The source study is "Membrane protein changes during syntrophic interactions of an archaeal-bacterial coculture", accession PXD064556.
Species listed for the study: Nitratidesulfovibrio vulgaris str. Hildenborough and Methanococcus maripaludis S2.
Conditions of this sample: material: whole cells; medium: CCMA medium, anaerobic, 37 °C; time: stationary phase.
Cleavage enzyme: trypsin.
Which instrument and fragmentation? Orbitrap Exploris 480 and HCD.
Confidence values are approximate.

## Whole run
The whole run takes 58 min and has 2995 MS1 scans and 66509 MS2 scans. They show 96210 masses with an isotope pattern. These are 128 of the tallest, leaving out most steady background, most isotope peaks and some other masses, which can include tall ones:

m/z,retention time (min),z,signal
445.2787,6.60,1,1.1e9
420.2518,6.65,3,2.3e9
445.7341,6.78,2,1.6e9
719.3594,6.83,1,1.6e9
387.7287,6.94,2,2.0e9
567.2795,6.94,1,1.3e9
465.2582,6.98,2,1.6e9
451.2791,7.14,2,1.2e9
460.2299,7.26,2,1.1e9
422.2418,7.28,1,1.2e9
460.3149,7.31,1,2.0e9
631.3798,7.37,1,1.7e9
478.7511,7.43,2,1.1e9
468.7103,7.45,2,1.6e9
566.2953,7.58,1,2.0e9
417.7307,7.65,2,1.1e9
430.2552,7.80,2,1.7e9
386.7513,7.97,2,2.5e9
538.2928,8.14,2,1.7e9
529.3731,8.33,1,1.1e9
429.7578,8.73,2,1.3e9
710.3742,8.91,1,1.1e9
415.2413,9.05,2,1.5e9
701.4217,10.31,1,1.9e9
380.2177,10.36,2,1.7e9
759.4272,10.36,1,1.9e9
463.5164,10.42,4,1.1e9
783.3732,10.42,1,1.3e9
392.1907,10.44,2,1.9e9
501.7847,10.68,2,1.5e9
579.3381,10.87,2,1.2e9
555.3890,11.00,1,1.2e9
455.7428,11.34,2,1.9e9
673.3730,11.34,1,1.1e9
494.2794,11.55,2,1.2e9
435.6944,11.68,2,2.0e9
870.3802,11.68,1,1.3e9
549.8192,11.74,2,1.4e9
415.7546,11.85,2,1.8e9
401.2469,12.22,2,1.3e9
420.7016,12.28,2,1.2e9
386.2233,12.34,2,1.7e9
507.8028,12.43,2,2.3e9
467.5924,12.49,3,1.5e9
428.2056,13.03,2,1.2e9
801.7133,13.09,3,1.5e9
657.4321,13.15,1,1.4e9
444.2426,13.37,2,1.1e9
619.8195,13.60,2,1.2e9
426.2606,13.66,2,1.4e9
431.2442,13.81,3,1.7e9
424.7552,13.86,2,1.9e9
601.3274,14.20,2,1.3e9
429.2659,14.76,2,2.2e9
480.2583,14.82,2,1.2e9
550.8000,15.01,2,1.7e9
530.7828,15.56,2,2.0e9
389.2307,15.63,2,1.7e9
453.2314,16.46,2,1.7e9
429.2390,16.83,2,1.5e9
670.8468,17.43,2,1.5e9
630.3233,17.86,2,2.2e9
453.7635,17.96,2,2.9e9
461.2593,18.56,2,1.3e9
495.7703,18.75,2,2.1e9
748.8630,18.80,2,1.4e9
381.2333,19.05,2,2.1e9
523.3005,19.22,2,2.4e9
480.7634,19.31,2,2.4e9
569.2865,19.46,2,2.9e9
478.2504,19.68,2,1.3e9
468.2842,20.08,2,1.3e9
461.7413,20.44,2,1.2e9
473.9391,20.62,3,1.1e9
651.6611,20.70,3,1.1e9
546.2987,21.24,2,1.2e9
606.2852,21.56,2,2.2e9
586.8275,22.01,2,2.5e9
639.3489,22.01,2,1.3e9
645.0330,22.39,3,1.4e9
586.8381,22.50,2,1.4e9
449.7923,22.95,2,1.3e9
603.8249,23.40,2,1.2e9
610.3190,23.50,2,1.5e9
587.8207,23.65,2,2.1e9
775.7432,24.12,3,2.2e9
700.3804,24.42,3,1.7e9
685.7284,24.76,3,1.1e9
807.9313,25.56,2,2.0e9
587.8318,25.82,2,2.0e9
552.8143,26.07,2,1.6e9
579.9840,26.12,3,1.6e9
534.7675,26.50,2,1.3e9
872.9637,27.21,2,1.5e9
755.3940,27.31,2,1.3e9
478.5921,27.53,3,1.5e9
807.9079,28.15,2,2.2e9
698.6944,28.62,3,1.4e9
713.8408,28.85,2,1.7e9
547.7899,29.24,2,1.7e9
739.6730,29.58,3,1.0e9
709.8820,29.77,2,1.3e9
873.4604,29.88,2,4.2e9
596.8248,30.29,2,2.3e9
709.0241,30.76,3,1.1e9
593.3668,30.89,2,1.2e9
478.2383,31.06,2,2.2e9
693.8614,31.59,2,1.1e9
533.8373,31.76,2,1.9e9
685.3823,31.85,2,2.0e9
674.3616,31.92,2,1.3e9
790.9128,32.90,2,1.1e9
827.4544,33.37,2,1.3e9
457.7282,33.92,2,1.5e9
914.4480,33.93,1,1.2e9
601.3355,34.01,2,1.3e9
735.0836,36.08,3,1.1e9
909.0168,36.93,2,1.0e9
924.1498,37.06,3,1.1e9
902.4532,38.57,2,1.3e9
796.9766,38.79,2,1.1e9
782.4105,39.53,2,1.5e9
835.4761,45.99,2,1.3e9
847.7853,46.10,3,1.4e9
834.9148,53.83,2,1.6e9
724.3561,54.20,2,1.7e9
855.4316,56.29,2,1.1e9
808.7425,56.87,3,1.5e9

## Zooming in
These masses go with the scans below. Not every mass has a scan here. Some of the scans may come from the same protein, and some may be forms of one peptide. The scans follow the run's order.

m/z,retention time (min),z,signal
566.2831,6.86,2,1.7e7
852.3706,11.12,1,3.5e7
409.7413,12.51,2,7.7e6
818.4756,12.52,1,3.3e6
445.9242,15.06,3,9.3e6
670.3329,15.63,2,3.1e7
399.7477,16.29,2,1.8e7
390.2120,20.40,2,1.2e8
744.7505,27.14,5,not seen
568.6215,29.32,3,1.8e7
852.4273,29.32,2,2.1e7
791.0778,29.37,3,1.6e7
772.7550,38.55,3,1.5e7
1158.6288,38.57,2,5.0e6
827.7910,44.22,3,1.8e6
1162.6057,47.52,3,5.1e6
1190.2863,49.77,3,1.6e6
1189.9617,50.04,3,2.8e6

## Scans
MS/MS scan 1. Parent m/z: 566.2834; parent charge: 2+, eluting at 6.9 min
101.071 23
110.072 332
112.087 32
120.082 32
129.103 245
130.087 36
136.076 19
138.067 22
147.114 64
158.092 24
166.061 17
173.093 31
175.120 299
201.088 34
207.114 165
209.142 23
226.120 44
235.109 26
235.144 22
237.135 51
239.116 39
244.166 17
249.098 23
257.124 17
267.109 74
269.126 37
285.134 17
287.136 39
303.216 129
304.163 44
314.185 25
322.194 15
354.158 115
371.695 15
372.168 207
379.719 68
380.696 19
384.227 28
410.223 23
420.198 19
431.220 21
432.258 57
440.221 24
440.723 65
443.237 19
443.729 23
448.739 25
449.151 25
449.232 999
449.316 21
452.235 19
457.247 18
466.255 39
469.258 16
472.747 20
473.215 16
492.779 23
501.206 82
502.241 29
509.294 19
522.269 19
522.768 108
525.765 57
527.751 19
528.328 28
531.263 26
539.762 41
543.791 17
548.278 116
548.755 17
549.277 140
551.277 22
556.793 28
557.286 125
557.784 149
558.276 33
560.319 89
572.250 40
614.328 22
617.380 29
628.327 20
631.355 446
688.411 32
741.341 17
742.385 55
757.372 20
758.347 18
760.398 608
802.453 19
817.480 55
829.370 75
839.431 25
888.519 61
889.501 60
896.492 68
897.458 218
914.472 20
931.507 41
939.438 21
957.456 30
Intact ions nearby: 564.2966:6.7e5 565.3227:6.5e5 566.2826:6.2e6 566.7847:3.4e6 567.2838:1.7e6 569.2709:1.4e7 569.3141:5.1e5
Peptide call: SFHEAQKER
Reliability: 0.99
Close rivals: none in contention
From: Histidinol dehydrogenase (hisD, P62457, Nitratidesulfovibrio vulgaris)
Peak annotations:
y1: 175.120
y2: 304.163
y3: 432.258
y4: 560.319
y5: 631.355
y6: 760.398
y7: 897.458
y7++: 449.232
y8++: 522.768
b2: 235.109
b3: 372.168
b4: 501.206
b5: 572.250
b8: 957.456
y1-NH3: 158.092
y2-NH3: 287.136
y5-NH3: 614.328
y6-H2O: 742.385
y6-H2O++: 371.695
y7-NH3++: 440.723
b3-H2O: 354.158
b8-H2O: 939.438
a2: 207.114
a4: 473.215
internal-EA-CO: 173.093
internal-EA: 201.088
internal-HE-CO: 239.116
internal-HE-H2O: 249.098
internal-HE: 267.109
internal-FH: 285.134
imm. Q: 101.071
imm. H: 110.072
imm. R-NH3: 112.087
imm. F: 120.082

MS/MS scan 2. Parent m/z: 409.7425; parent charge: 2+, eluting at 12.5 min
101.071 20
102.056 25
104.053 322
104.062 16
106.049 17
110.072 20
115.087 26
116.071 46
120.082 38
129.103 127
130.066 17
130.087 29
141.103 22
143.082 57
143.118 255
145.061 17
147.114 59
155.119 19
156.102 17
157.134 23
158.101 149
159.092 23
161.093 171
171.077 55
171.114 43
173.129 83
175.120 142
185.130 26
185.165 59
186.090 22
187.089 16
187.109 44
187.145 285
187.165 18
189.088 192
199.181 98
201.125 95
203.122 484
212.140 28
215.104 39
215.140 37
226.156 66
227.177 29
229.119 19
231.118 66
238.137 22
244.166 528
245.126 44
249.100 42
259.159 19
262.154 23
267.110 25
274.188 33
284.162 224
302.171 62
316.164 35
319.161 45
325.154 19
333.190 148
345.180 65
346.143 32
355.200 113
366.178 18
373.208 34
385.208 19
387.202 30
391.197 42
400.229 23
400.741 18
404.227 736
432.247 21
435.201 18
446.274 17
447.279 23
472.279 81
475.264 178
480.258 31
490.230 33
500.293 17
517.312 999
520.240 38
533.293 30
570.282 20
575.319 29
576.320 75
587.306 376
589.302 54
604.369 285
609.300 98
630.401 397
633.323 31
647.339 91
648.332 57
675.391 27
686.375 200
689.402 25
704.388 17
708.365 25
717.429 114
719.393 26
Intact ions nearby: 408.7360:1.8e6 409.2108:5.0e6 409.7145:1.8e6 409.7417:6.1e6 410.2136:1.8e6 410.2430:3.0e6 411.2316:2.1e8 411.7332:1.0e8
Peptide call: TSIIAASR
Reliability: 0.99
Close rivals: none in contention
From: Histidinol dehydrogenase (hisD, P62457, Nitratidesulfovibrio vulgaris)
Peak annotations:
y1: 175.120
y2: 262.154
y3: 333.190
y4: 404.227
y5: 517.312
y5++: 259.159
y6: 630.401
y7: 717.429
b2: 189.088
b3: 302.171
y2-NH3: 245.126
y3-NH3: 316.164
y4-NH3: 387.202
b2-H2O: 171.077
b3-H2O: 284.162
a2: 161.093
p-H2O++: 400.741
Probable co-eluting peptide: MVDVEPK/2 at m/z 409.21, with y1 147.114, b2 231.118, y2 244.166, b3 346.143, y3 373.208, y4 472.279, y5 587.306, y6 686.375

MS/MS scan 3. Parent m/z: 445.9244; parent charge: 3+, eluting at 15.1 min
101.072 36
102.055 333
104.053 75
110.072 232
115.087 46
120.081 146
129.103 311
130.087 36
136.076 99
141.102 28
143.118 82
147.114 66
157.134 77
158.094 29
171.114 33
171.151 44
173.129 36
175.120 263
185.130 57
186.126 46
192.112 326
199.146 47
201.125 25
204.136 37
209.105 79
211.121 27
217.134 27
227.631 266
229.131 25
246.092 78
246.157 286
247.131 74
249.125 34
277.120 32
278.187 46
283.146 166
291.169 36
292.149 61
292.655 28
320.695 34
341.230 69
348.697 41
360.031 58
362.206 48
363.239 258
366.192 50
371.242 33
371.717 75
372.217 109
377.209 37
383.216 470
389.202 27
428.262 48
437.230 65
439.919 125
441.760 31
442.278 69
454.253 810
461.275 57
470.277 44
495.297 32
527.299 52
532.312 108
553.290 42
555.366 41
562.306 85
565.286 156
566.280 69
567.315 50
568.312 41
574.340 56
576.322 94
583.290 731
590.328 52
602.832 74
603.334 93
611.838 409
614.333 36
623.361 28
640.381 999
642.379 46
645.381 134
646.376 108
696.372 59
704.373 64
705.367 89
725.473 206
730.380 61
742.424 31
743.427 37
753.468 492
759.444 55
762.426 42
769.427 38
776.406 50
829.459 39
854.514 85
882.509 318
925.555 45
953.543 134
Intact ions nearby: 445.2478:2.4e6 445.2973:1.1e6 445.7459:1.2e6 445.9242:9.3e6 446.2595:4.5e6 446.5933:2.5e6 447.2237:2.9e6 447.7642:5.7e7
Peptide call: LARLEGLEAHAR
Reliability: 0.99
Close rivals: none in contention
From: Histidinol dehydrogenase (hisD, P62457, Nitratidesulfovibrio vulgaris)
Peak annotations:
y1: 175.120
y2: 246.157
y3: 383.216
y3++: 192.112
y4: 454.253
y4++: 227.631
y5: 583.290
y5++: 292.149
y6: 696.372
y6++: 348.697
y7++: 377.209
y10++: 576.322
y11++: 611.838
b2: 185.130
b3: 341.230
b6: 640.381
b6++: 320.695
b7: 753.468
b8: 882.509
b8++: 441.760
b9: 953.543
y1-NH3: 158.094
y2-NH3: 229.131
y3-NH3: 366.192
y4-NH3: 437.230
y5-H2O: 565.286
y5-H2O++: 283.146
y10-H2O++: 567.315
y11-H2O++: 602.832
y11-NH3++: 603.334
b6-NH3: 623.361
a2: 157.134
a7: 725.473
a8: 854.514
a9: 925.555
p-H2O+++: 439.919
internal-GL-CO: 143.118
internal-GL: 171.114
internal-AH: 209.105
internal-ARLE: 470.277
imm. E: 102.055
imm. H: 110.072
Probable co-eluting peptide: MNIAVASGK/2 at m/z 445.74, with y1 147.114, y2 204.136, b2 246.092, y3 291.169, y4 362.206, y5 461.275, y6 532.312, y8 759.444

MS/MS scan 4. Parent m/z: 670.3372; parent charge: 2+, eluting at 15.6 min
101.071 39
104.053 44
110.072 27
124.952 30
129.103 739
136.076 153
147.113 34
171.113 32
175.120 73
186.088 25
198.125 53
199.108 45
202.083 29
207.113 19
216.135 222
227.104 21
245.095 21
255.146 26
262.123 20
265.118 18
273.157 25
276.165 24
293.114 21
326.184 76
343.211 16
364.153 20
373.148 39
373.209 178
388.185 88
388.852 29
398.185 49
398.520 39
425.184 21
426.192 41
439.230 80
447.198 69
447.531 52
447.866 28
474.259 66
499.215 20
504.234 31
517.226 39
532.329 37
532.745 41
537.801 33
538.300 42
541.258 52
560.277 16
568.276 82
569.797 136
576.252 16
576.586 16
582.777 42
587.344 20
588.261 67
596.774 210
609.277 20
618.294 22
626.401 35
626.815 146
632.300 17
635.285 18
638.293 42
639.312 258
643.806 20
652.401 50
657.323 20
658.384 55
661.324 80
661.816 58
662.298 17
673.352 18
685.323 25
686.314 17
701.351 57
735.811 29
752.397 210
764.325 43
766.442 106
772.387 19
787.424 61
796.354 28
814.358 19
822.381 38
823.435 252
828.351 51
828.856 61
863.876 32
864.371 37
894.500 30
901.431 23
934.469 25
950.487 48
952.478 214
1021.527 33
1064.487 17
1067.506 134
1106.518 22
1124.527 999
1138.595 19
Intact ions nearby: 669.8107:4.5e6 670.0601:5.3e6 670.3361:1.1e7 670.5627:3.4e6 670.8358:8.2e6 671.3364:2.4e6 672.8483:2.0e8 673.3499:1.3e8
Peptide call: SKGDEALAEYTR
Reliability: 0.90
Close rivals: none in contention
From: Histidinol dehydrogenase (hisD, P62457, Nitratidesulfovibrio vulgaris)
Peak annotations:
y1: 175.120
y2: 276.165
y3: 439.230
y4: 568.276
y5: 639.312
y6: 752.397
y7: 823.435
y8: 952.478
y9: 1067.506
y10: 1124.527
y11++: 626.815
b2: 216.135
b3: 273.157
b4: 388.185
b5: 517.226
b6: 588.261
b7: 701.351
b8: 772.387
b9: 901.431
b10: 1064.487
y8-H2O: 934.469
y10-H2O: 1106.518
b2-H2O: 198.125
b2-NH3: 199.108
b3-H2O: 255.146
b5-H2O: 499.215
a7: 673.352
p-H2O++: 661.324
p-NH3++: 661.816
internal-YT: 265.118
internal-EY: 293.114
internal-AEY: 364.153
imm. Y: 136.076

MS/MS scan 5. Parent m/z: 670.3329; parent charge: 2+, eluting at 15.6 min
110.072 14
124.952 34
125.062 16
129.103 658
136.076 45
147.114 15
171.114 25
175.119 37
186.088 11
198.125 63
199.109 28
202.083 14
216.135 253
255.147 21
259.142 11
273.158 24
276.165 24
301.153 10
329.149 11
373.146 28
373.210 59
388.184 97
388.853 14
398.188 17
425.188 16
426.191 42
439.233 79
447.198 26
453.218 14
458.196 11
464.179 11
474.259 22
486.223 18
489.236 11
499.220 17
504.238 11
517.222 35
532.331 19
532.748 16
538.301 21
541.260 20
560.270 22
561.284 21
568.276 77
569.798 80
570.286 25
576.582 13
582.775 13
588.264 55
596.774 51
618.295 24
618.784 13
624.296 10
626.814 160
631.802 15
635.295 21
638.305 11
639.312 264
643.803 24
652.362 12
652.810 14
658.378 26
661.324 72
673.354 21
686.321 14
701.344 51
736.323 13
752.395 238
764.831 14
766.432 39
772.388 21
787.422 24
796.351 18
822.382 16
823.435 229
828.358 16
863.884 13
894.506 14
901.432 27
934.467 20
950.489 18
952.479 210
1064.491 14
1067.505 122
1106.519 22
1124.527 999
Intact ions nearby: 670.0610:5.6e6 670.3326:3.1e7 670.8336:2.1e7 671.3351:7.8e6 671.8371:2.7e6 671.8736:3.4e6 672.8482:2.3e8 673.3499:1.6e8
The same precursor as scan 4 and at about the same time. Recurring here: that scan's y4, y5, y6, y7, y8, y9, y10 and y11++.
Peptide call: SKGDEALAEYTR
Reliability: 0.99
Close rivals: none in contention
From: Histidinol dehydrogenase (hisD, P62457, Nitratidesulfovibrio vulgaris)
Peak annotations:
y1: 175.119
y2: 276.165
y3: 439.233
y4: 568.276
y5: 639.312
y6: 752.395
y7: 823.435
y8: 952.479
y9: 1067.505
y10: 1124.527
y11++: 626.814
b2: 216.135
b3: 273.158
b4: 388.184
b5: 517.222
b6: 588.264
b7: 701.344
b8: 772.388
b9: 901.432
b10: 1064.491
b10++: 532.748
y2-NH3: 259.142
y8-H2O: 934.467
y10-H2O: 1106.519
y11-NH3++: 618.295
b2-H2O: 198.125
b2-NH3: 199.109
b3-H2O: 255.147
b5-H2O: 499.220
a5: 489.236
a6: 560.270
a7: 673.354
p-H2O++: 661.324
internal-KGD: 301.153
imm. Y: 136.076

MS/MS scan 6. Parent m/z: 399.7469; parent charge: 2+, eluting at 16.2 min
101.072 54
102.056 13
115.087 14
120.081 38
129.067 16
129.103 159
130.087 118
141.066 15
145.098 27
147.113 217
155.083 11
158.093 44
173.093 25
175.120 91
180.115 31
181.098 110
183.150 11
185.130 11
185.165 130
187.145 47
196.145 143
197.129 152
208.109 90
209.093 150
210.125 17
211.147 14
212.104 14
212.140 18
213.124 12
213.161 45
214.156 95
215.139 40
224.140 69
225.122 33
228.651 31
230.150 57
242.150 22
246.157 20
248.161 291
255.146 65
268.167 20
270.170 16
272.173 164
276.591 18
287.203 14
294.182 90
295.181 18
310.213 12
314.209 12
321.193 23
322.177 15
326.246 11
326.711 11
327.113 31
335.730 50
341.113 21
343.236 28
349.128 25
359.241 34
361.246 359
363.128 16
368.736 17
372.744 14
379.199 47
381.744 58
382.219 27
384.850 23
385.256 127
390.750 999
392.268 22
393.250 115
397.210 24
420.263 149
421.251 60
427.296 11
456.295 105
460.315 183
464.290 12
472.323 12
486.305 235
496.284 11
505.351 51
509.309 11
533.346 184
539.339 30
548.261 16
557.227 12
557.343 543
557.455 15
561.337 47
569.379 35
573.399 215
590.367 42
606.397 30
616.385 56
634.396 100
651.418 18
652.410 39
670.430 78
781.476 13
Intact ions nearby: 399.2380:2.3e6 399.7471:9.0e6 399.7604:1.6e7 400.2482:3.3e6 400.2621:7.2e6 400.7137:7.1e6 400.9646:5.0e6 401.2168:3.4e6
Peptide call: QLATLPR
Reliability: 0.99
Close rivals: none in contention
From: Histidinol dehydrogenase (hisD, P62457, Nitratidesulfovibrio vulgaris)
Peak annotations:
y1: 175.120
y2: 272.173
y3: 385.256
y4: 486.305
y5: 557.343
y6: 670.430
b2: 242.150
y1-NH3: 158.093
y2-NH3: 255.146
y5-H2O++: 270.170
y6-H2O: 652.410
y6-H2O++: 326.711
b2-H2O: 224.140
b2-NH3: 225.122
b3-H2O: 295.181
b4-NH3: 397.210
b5-H2O: 509.309
a1: 101.072
a2: 214.156

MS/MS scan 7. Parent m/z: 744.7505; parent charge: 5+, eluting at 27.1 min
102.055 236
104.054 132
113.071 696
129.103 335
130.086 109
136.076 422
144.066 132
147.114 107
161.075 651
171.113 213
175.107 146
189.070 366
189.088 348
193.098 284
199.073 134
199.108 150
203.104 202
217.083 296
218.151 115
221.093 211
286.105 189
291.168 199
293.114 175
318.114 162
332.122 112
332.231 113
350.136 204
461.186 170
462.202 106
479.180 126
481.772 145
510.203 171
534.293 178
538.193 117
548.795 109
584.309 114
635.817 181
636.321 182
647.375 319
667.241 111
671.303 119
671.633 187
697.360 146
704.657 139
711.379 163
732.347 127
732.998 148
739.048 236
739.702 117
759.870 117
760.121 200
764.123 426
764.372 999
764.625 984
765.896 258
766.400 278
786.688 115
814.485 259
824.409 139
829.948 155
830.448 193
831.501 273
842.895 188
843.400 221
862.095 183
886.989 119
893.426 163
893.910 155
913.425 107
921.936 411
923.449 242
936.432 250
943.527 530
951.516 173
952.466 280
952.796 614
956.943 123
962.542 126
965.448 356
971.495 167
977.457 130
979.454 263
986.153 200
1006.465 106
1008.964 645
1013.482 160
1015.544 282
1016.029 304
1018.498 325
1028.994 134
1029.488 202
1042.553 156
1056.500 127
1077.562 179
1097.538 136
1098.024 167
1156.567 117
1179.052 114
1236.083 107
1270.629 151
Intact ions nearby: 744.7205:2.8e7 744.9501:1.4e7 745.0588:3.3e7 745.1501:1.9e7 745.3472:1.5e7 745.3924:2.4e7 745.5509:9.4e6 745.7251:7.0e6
Peptide call: not identified

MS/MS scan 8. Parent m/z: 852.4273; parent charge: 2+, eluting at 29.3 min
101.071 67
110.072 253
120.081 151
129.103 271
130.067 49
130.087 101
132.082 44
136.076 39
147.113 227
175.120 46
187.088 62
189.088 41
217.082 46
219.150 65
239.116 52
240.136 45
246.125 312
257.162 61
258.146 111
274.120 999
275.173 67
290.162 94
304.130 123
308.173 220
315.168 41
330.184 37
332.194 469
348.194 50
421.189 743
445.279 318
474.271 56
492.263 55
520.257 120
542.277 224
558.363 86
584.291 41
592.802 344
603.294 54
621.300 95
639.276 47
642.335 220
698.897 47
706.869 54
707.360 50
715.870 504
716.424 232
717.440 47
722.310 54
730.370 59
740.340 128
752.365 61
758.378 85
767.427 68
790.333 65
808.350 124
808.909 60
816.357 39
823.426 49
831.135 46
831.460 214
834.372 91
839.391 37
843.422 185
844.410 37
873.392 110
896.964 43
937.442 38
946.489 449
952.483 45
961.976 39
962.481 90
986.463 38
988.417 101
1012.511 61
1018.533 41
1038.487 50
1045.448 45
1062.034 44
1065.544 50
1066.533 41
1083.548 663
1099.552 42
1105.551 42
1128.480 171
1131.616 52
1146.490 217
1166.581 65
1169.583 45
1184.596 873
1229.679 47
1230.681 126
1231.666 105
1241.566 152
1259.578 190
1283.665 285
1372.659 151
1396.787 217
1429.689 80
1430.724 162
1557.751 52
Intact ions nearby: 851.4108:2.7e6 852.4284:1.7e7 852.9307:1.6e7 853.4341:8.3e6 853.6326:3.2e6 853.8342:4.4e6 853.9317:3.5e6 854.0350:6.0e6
Peptide call: SWFVTHDDGTILGQK
Reliability: 0.99
Close rivals: none in contention
From: Histidinol dehydrogenase (hisD, P62457, Nitratidesulfovibrio vulgaris)
Peak annotations:
y1: 147.113
y2: 275.173
y3: 332.194
y4: 445.279
y5: 558.363
y8: 831.460
y9: 946.489
y10: 1083.548
y10++: 542.277
y11: 1184.596
y11++: 592.802
y12: 1283.665
y12++: 642.335
y13: 1430.724
y13++: 715.870
y14++: 808.909
b2: 274.120
b3: 421.189
b4: 520.257
b5: 621.300
b7: 873.392
b8: 988.417
b9: 1045.448
b10: 1146.490
b11: 1259.578
b12: 1372.659
b13: 1429.689
b14: 1557.751
y1-H2O: 129.103
y1-NH3: 130.087
y2-H2O: 257.162
y2-NH3: 258.146
y3-NH3: 315.168
y10-H2O: 1065.544
y11-H2O: 1166.581
y11-NH3++: 584.291
y13-H2O++: 706.869
y13-NH3++: 707.360
b5-H2O: 603.294
b10-H2O: 1128.480
b11-H2O: 1241.566
a2: 246.125
a4: 492.263
p-H2O++: 843.422
internal-TH: 239.116
internal-FVT-H2O: 330.184
internal-FVT: 348.194
imm. Q: 101.071
imm. H: 110.072
imm. F: 120.081
Probable co-eluting peptide: GLHPSGLQDILVNNVK/2 at m/z 852.48, with b3 308.173, y4 474.271, b10 1018.533, b11 1131.616, y13 1396.787

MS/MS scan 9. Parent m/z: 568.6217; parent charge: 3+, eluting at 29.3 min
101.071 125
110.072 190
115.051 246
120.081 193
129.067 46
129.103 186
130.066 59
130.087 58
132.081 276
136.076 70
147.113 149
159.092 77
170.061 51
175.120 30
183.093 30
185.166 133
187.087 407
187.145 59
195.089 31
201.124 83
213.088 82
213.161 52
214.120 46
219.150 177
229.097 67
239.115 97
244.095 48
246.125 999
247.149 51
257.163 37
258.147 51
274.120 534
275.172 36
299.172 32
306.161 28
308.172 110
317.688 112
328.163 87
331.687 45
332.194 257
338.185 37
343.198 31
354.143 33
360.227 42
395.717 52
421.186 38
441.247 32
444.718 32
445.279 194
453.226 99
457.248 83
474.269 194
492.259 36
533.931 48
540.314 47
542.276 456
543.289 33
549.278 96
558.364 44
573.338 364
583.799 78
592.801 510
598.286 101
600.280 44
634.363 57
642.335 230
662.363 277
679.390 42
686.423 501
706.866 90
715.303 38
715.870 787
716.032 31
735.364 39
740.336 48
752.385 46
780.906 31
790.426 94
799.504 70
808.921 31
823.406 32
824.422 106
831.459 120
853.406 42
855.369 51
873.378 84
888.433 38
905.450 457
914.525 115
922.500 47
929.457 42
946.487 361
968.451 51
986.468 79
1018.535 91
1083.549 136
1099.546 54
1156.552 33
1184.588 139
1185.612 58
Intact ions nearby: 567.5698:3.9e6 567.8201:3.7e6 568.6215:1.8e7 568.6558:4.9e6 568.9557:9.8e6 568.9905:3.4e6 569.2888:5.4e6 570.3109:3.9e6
The same neutral mass as scan 8, at another charge and at about the same time. The peaks in common include that scan's y8, y9, y10, y10++, y11, y11++, y12++ and y13++.
Peptide call: SWFVTHDDGTILGQK
Reliability: 0.99
Close rivals: none in contention
From: Histidinol dehydrogenase (hisD, P62457, Nitratidesulfovibrio vulgaris)
Peak annotations:
y1: 147.113
y2: 275.172
y3: 332.194
y4: 445.279
y5: 558.364
y8: 831.459
y9: 946.487
y10: 1083.549
y10++: 542.276
y11: 1184.588
y11++: 592.801
y12++: 642.335
y13++: 715.870
b2: 274.120
b3: 421.186
y1-H2O: 129.103
y1-NH3: 130.087
y2-H2O: 257.163
y2-NH3: 258.147
y9-NH3: 929.457
y11-H2O++: 583.799
y13-H2O++: 706.866
a2: 246.125
internal-VT: 201.124
internal-TH: 239.115
internal-LGQ: 299.172
internal-VTH: 338.185
internal-THD: 354.143
imm. Q: 101.071
imm. H: 110.072
imm. F: 120.081
imm. W: 159.092
Probable co-eluting peptide: GLHPSGLQDILVNNVK/3 at m/z 568.66, with b3 308.172, y3 360.227, y4 474.269, b5 492.259, b6 549.278, y5 573.338, b7 662.363, y6 686.423, b8 790.426, y7 799.504, b9 905.450, b10 1018.535

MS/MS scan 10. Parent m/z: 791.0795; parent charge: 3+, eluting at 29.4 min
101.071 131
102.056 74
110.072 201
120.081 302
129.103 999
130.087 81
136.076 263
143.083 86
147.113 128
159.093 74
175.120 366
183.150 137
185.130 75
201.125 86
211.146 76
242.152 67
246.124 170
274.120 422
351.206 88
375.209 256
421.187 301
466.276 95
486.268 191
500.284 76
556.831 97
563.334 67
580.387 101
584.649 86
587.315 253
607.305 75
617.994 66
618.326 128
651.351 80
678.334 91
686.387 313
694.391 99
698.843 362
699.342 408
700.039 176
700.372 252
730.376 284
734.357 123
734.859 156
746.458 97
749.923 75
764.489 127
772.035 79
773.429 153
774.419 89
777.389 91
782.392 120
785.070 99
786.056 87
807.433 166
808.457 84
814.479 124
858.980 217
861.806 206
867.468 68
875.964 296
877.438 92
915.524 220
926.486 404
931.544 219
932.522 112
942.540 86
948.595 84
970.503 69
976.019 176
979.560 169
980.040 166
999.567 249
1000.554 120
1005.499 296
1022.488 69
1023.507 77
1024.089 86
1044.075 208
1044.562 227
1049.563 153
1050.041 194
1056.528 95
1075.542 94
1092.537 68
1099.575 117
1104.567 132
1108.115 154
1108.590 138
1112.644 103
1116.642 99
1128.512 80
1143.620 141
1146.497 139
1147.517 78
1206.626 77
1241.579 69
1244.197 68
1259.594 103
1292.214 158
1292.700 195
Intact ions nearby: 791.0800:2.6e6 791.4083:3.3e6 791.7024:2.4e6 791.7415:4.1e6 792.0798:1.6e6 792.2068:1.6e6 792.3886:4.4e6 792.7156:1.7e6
Against scan 9, this peptide measures about 667.37 Da heavier. The peaks in common include that scan's b2 and b3. Shifted by that mass, divided by the ion's charge: scan 9's y1 to 814.479 (y7 here), y2 to 942.540 (y8 here), y3 to 999.567 (y9 here), y4 to 1112.644 (y10 here), y10++ to 875.964 (y16++ here).
Peptide call: SWFVTHDDGTILGQKVTPVDR
Reliability: 0.99
Close rivals: none in contention
From: Histidinol dehydrogenase (hisD, P62457, Nitratidesulfovibrio vulgaris)
Peak annotations:
y1: 175.120
y4: 486.268
y5: 587.315
y6: 686.387
y7: 814.479
y8: 942.540
y9: 999.567
y9++: 500.284
y10: 1112.644
y10++: 556.831
y14++: 749.923
y15++: 807.433
y16++: 875.964
y17++: 926.486
y18++: 976.019
y19++: 1049.563
y19+++: 700.039
b2: 274.120
b3: 421.187
b10: 1146.497
b11: 1259.594
b11-H2O: 1241.579
a2: 246.124
p-H2O+++: 785.070
imm. Q: 101.071
imm. H: 110.072
imm. F: 120.081
imm. W: 159.093
y19+++ M+1: 700.372
Probable co-eluting peptide: AAVKPIPSIAQEQITIDRDGKPSALFIAGR/4 at m/z 791.45, with b2 143.083, b3 242.152, y5 563.334, b6 580.387, y9 931.544, b10 948.595

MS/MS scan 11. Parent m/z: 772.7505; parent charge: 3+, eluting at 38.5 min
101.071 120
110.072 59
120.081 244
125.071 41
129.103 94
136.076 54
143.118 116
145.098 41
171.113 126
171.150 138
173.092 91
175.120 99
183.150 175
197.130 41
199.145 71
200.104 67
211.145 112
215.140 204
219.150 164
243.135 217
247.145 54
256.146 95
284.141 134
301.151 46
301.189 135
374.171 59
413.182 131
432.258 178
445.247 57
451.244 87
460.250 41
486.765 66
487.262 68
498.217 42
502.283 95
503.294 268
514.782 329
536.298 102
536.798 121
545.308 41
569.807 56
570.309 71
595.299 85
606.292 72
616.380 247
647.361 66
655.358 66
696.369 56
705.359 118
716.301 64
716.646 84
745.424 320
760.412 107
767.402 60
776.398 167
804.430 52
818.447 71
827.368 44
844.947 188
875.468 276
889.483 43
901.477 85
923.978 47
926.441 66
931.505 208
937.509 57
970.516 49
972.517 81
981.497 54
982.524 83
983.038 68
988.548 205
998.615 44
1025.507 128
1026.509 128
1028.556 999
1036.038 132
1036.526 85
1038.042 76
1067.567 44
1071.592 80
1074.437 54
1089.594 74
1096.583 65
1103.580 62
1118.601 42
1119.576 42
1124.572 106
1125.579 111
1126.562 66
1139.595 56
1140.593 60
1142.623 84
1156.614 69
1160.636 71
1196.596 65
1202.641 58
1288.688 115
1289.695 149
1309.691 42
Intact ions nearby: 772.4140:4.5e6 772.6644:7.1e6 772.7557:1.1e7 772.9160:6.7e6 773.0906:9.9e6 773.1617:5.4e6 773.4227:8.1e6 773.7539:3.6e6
Peptide call: VAPEHLEVLTAQPWELAGSLR
Reliability: 0.99
Close rivals: none in contention
From: Histidinol dehydrogenase (hisD, P62457, Nitratidesulfovibrio vulgaris)
Peak annotations:
y1: 175.120
y4: 432.258
y5: 503.294
y6: 616.380
y7: 745.424
y8: 931.505
y9: 1028.556
y9++: 514.782
y10: 1156.614
b2: 171.113
b6: 647.361
b7: 776.398
b8: 875.468
b9: 988.548
b10: 1089.594
b10++: 545.308
b11: 1160.636
b12: 1288.688
y10-NH3: 1139.595
y10-H2O++: 569.807
b10-H2O: 1071.592
b10-H2O++: 536.298
b11-H2O: 1142.623
a2: 143.118
internal-TA-CO: 145.098
internal-TA: 173.092
internal-LT-H2O: 197.130
internal-AQ: 200.104
internal-LT: 215.140
internal-LE: 243.135
internal-PW-CO: 256.146
internal-PW: 284.141
internal-TAQ: 301.151
internal-PWE: 413.182
internal-PEHLE: 606.292
internal-PEHLEV: 705.359
imm. Q: 101.071
imm. H: 110.072
b10-H2O++ M+1: 536.798
y10-H2O++ M+1: 570.309
y10-NH3 M+1: 1140.593
b12 M+1: 1289.695
Probable co-eluting peptide: VVASDRPDGGAVPIFSPILEEGLAGHPVMR/4 at m/z 772.41, with b2 199.145, y4 502.283, y6 696.369, y7 767.402, y9 937.509, b11 1025.507, b12 1124.572

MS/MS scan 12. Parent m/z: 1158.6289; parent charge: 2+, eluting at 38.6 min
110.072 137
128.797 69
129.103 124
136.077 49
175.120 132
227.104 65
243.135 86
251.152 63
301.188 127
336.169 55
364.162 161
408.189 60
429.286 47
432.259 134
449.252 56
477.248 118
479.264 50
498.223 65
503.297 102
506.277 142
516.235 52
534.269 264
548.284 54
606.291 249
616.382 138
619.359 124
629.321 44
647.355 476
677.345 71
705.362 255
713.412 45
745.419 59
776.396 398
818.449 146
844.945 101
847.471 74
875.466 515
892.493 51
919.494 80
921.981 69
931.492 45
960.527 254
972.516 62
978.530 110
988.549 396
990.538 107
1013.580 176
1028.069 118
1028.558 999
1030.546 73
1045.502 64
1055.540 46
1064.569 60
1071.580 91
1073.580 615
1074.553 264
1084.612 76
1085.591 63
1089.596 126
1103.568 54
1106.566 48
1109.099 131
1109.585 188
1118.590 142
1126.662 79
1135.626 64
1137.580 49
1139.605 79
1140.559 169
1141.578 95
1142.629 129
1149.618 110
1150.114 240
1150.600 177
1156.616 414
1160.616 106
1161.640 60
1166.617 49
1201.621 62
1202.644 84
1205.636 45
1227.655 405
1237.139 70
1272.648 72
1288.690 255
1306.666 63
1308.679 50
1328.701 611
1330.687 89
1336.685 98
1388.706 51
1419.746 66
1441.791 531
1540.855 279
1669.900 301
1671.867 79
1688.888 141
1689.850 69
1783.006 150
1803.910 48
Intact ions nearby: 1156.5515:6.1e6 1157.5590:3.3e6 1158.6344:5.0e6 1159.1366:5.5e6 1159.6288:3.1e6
The same neutral mass as scan 11, at another charge and at about the same time. Recurring here: scan 11's y1, y4, y5, y6, y7, y8, y9 and y10.
Peptide call: VAPEHLEVLTAQPWELAGSLR
Reliability: 0.99
Close rivals: none in contention
From: Histidinol dehydrogenase (hisD, P62457, Nitratidesulfovibrio vulgaris)
Peak annotations:
y1: 175.120
y4: 432.259
y5: 503.297
y6: 616.382
y7: 745.419
y8: 931.492
y9: 1028.558
y10: 1156.616
y11: 1227.655
y12: 1328.701
y13: 1441.791
y14: 1540.855
y15: 1669.900
y16: 1783.006
y17++: 960.527
y19++: 1073.580
y20++: 1109.099
b5: 534.269
b6: 647.355
b7: 776.396
b8: 875.466
b9: 988.549
b10: 1089.596
b12: 1288.690
b20++: 1071.580
y19-H2O++: 1064.569
b11-H2O: 1142.629
a5: 506.277
a6: 619.359
a8: 847.471
p-H2O++: 1149.618
p-NH3++: 1150.114
internal-PE: 227.104
internal-LE: 243.135
internal-HL: 251.152
internal-PEH: 364.162
internal-PEHL: 477.248
internal-HLEV: 479.264
internal-PEHLE: 606.291
internal-PEHLEV: 705.362
imm. H: 110.072

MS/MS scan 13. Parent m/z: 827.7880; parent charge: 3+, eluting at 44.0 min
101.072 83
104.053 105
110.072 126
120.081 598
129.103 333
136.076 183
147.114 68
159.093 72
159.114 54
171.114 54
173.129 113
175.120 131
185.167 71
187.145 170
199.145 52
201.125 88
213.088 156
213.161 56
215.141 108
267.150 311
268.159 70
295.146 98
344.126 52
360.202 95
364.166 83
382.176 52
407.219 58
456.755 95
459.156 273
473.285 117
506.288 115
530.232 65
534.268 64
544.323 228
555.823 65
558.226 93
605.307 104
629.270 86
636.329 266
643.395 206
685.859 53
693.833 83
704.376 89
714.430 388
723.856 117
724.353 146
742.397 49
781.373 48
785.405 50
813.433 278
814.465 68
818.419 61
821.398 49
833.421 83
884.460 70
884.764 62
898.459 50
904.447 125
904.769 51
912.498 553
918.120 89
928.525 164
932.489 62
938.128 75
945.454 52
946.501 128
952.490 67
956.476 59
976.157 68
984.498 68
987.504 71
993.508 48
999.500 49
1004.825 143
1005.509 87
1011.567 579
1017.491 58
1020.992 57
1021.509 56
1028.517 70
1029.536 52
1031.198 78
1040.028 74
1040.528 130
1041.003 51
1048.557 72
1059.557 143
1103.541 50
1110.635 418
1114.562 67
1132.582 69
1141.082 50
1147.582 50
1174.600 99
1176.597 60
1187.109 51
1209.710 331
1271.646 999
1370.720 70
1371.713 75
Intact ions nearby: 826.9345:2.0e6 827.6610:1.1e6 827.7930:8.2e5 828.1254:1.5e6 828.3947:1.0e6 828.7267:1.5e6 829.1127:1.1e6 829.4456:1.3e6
Peptide call: KALADWGAVVVVPDMDVAVAIANR isolated at M+1
Reliability: 0.99
Close rivals: none in contention
From: Histidinol dehydrogenase (hisD, P62457, Nitratidesulfovibrio vulgaris)
Peak annotations:
y1: 175.120
y3: 360.202
y4: 473.285
y5: 544.323
y6: 643.395
y7: 714.430
y9: 928.525
y10: 1059.557
y11: 1174.600
y12: 1271.646
y12++: 636.329
y13: 1370.720
y13++: 685.859
b7: 742.397
b8: 813.433
b8++: 407.219
b9: 912.498
b9++: 456.755
b10: 1011.567
b10++: 506.288
b11: 1110.635
b11++: 555.823
b12: 1209.710
y20-NH3++: 1040.528
internal-AV: 171.114
internal-VV: 199.145
internal-PD: 213.088
internal-PDMD: 459.156
internal-PDMDV: 558.226
imm. M: 104.053
imm. W: 159.093
y13 M+1: 1371.713

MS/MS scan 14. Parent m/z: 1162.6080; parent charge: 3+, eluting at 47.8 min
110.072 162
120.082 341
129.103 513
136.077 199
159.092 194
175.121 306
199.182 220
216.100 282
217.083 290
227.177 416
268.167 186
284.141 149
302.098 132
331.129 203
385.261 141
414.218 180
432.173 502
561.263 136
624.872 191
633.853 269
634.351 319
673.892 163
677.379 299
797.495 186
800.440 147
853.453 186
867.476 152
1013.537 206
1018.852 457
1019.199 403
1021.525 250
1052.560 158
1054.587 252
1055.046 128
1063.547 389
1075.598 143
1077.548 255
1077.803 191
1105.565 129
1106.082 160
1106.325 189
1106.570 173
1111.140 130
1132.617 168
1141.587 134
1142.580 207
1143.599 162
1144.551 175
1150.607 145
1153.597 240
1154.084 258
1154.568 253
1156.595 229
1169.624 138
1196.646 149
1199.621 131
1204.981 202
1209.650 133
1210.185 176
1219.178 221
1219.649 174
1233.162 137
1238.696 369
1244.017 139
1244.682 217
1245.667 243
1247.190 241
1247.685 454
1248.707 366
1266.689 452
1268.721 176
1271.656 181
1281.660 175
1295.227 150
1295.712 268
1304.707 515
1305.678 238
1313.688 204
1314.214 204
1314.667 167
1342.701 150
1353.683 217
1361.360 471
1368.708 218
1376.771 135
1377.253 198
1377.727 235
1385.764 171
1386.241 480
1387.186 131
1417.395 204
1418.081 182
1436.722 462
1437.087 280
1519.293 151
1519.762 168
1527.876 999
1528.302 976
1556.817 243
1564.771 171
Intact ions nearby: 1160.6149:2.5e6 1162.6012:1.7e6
Peptide call: unknown

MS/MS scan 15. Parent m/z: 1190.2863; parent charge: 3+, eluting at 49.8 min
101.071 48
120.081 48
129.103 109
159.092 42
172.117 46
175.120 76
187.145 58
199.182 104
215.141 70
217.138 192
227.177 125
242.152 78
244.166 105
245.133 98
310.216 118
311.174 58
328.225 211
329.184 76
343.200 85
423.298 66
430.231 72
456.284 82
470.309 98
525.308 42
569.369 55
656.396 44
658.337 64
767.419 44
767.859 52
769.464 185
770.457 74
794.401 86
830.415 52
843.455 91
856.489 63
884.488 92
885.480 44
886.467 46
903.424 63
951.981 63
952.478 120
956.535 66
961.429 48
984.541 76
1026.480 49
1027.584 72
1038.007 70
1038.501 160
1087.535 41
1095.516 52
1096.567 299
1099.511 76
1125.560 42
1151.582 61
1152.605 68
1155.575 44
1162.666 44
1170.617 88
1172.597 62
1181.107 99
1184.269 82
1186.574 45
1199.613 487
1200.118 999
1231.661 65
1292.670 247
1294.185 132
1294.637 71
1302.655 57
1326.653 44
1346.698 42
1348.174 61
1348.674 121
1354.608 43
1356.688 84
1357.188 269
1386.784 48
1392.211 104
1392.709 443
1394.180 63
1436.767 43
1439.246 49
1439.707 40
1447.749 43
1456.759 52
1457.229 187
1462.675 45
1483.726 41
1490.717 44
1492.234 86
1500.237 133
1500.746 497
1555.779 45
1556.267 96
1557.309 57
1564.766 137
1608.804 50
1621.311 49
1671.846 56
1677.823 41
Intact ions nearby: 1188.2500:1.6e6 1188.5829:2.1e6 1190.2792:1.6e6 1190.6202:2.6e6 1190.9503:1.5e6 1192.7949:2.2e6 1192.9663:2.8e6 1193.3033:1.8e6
Peptide call: ILTLQSEAQ[+0.9840]WPLLGDMLAGRYDPDDAVEPVVR
Reliability: 0.25
Close rivals: ILTLQSEAQWPLLGDMLAGRYDPDDAVEPVVR isolated at M+1 [0.05]
The 1 Da shift has two readings: isotope or deamidation.
From: Histidinol dehydrogenase (hisD, P62457, Nitratidesulfovibrio vulgaris), if the peptide is right
Peak annotations (first sequence):
y1: 175.120
y4: 470.309
y7: 769.464
y8: 884.488
y10: 1096.567
y14++: 794.401
y16++: 886.467
y17++: 951.981
y19++: 1038.007
y22++: 1199.613
y23++: 1292.670
y24++: 1357.188
y25++: 1392.709
y26++: 1457.229
y27++: 1500.746
y28++: 1564.766
y29++: 1621.311
y30++: 1671.846
b2: 227.177
b3: 328.225
b5: 569.369
b6: 656.396
b8: 856.489
y24-H2O++: 1348.174
y24-NH3++: 1348.674
y27-NH3++: 1492.234
y28-H2O++: 1555.779
y28-NH3++: 1556.267
b3-H2O: 310.216
b4-H2O: 423.298
b7-H2O: 767.419
b21-H2O++: 1170.617
a2: 199.182
p-H2O+++: 1184.269
internal-LT-CO: 187.145
internal-LT: 215.141
internal-ML-CO: 217.138
internal-LQ: 242.152
internal-ML: 245.133
internal-LQS-H2O: 311.174
internal-LQS: 329.184
internal-TLQ: 343.200
internal-TLQS: 430.231
internal-LTLQ: 456.284
imm. Q: 101.071
imm. W: 159.092
y17++ M+1: 952.478
y19++ M+1: 1038.501
y22++ M+1: 1200.118

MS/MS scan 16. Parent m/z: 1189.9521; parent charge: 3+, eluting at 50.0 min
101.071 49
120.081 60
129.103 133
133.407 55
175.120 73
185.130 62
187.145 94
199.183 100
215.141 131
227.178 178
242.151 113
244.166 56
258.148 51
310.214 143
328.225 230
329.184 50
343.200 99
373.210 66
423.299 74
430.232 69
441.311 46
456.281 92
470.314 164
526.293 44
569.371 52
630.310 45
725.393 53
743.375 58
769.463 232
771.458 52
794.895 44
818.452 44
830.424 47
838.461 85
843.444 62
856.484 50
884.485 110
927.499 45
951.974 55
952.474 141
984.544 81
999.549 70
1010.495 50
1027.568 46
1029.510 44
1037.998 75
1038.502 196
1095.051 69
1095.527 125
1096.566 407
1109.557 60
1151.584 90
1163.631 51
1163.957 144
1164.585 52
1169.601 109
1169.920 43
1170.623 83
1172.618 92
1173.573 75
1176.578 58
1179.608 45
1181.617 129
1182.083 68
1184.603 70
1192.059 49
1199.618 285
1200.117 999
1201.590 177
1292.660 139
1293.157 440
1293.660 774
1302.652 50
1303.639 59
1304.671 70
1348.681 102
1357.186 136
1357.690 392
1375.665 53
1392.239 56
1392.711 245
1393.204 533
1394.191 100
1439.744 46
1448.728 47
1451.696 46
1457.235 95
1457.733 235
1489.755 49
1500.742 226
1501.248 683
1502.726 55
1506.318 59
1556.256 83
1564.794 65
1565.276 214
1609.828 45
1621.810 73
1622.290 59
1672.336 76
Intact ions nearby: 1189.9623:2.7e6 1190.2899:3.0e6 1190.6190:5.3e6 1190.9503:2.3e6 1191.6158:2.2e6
Peptide call: ILTLQSEAQWPLLGDMLAGRYDPDDAVEPVVR
Reliability: 0.90
Close rivals: none in contention
From: Histidinol dehydrogenase (hisD, P62457, Nitratidesulfovibrio vulgaris)
Peak annotations:
y1: 175.120
y4: 470.314
y7: 769.463
y8: 884.485
y10: 1096.566
y17++: 951.974
y19++: 1037.998
y22++: 1199.618
y23++: 1292.660
b2: 227.178
b3: 328.225
b4: 441.311
b5: 569.371
b8: 856.484
b9: 984.544
b10: 1170.623
b3-H2O: 310.214
b4-H2O: 423.299
a2: 199.183
internal-LAG: 242.151
internal-LQS: 329.184
internal-TLQ: 343.200
internal-TLQS: 430.232
imm. Q: 101.071

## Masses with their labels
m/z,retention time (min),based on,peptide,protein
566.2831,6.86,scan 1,SFHEAQKER,hisD
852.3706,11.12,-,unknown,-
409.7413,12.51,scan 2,TSIIAASR,hisD
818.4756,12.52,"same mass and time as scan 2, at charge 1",TSIIAASR,hisD
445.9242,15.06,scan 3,LARLEGLEAHAR,hisD
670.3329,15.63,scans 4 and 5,SKGDEALAEYTR,hisD
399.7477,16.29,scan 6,QLATLPR,hisD
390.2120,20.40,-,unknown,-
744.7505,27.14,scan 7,unknown,-
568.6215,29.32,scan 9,SWFVTHDDGTILGQK,hisD
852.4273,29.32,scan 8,SWFVTHDDGTILGQK,hisD
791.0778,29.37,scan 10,SWFVTHDDGTILGQKVTPVDR,hisD
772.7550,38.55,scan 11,VAPEHLEVLTAQPWELAGSLR,hisD
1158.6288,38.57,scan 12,VAPEHLEVLTAQPWELAGSLR,hisD
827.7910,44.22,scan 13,KALADWGAVVVVPDMDVAVAIANR isolated at M+1,hisD
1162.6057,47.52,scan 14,unknown,-
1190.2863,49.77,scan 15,ILTLQSEAQ[+0.9840]WPLLGDMLAGRYDPDDAVEPVVR (only a guess),"hisD, if the peptide is right"
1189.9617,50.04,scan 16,ILTLQSEAQWPLLGDMLAGRYDPDDAVEPVVR,hisD

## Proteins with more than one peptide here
- Scans 1, 2, 3, 4, 5, 6, 8, 9, 10, 11, 12, 13 and 16: 10 peptides of Histidinol dehydrogenase (hisD, P62457, Nitratidesulfovibrio vulgaris). These scans cover residues 5-36, 44-55, 98-127, 293-299, 305-349, 396-403 and 416-427 of its 436 residues. Scan 15 may belong here too.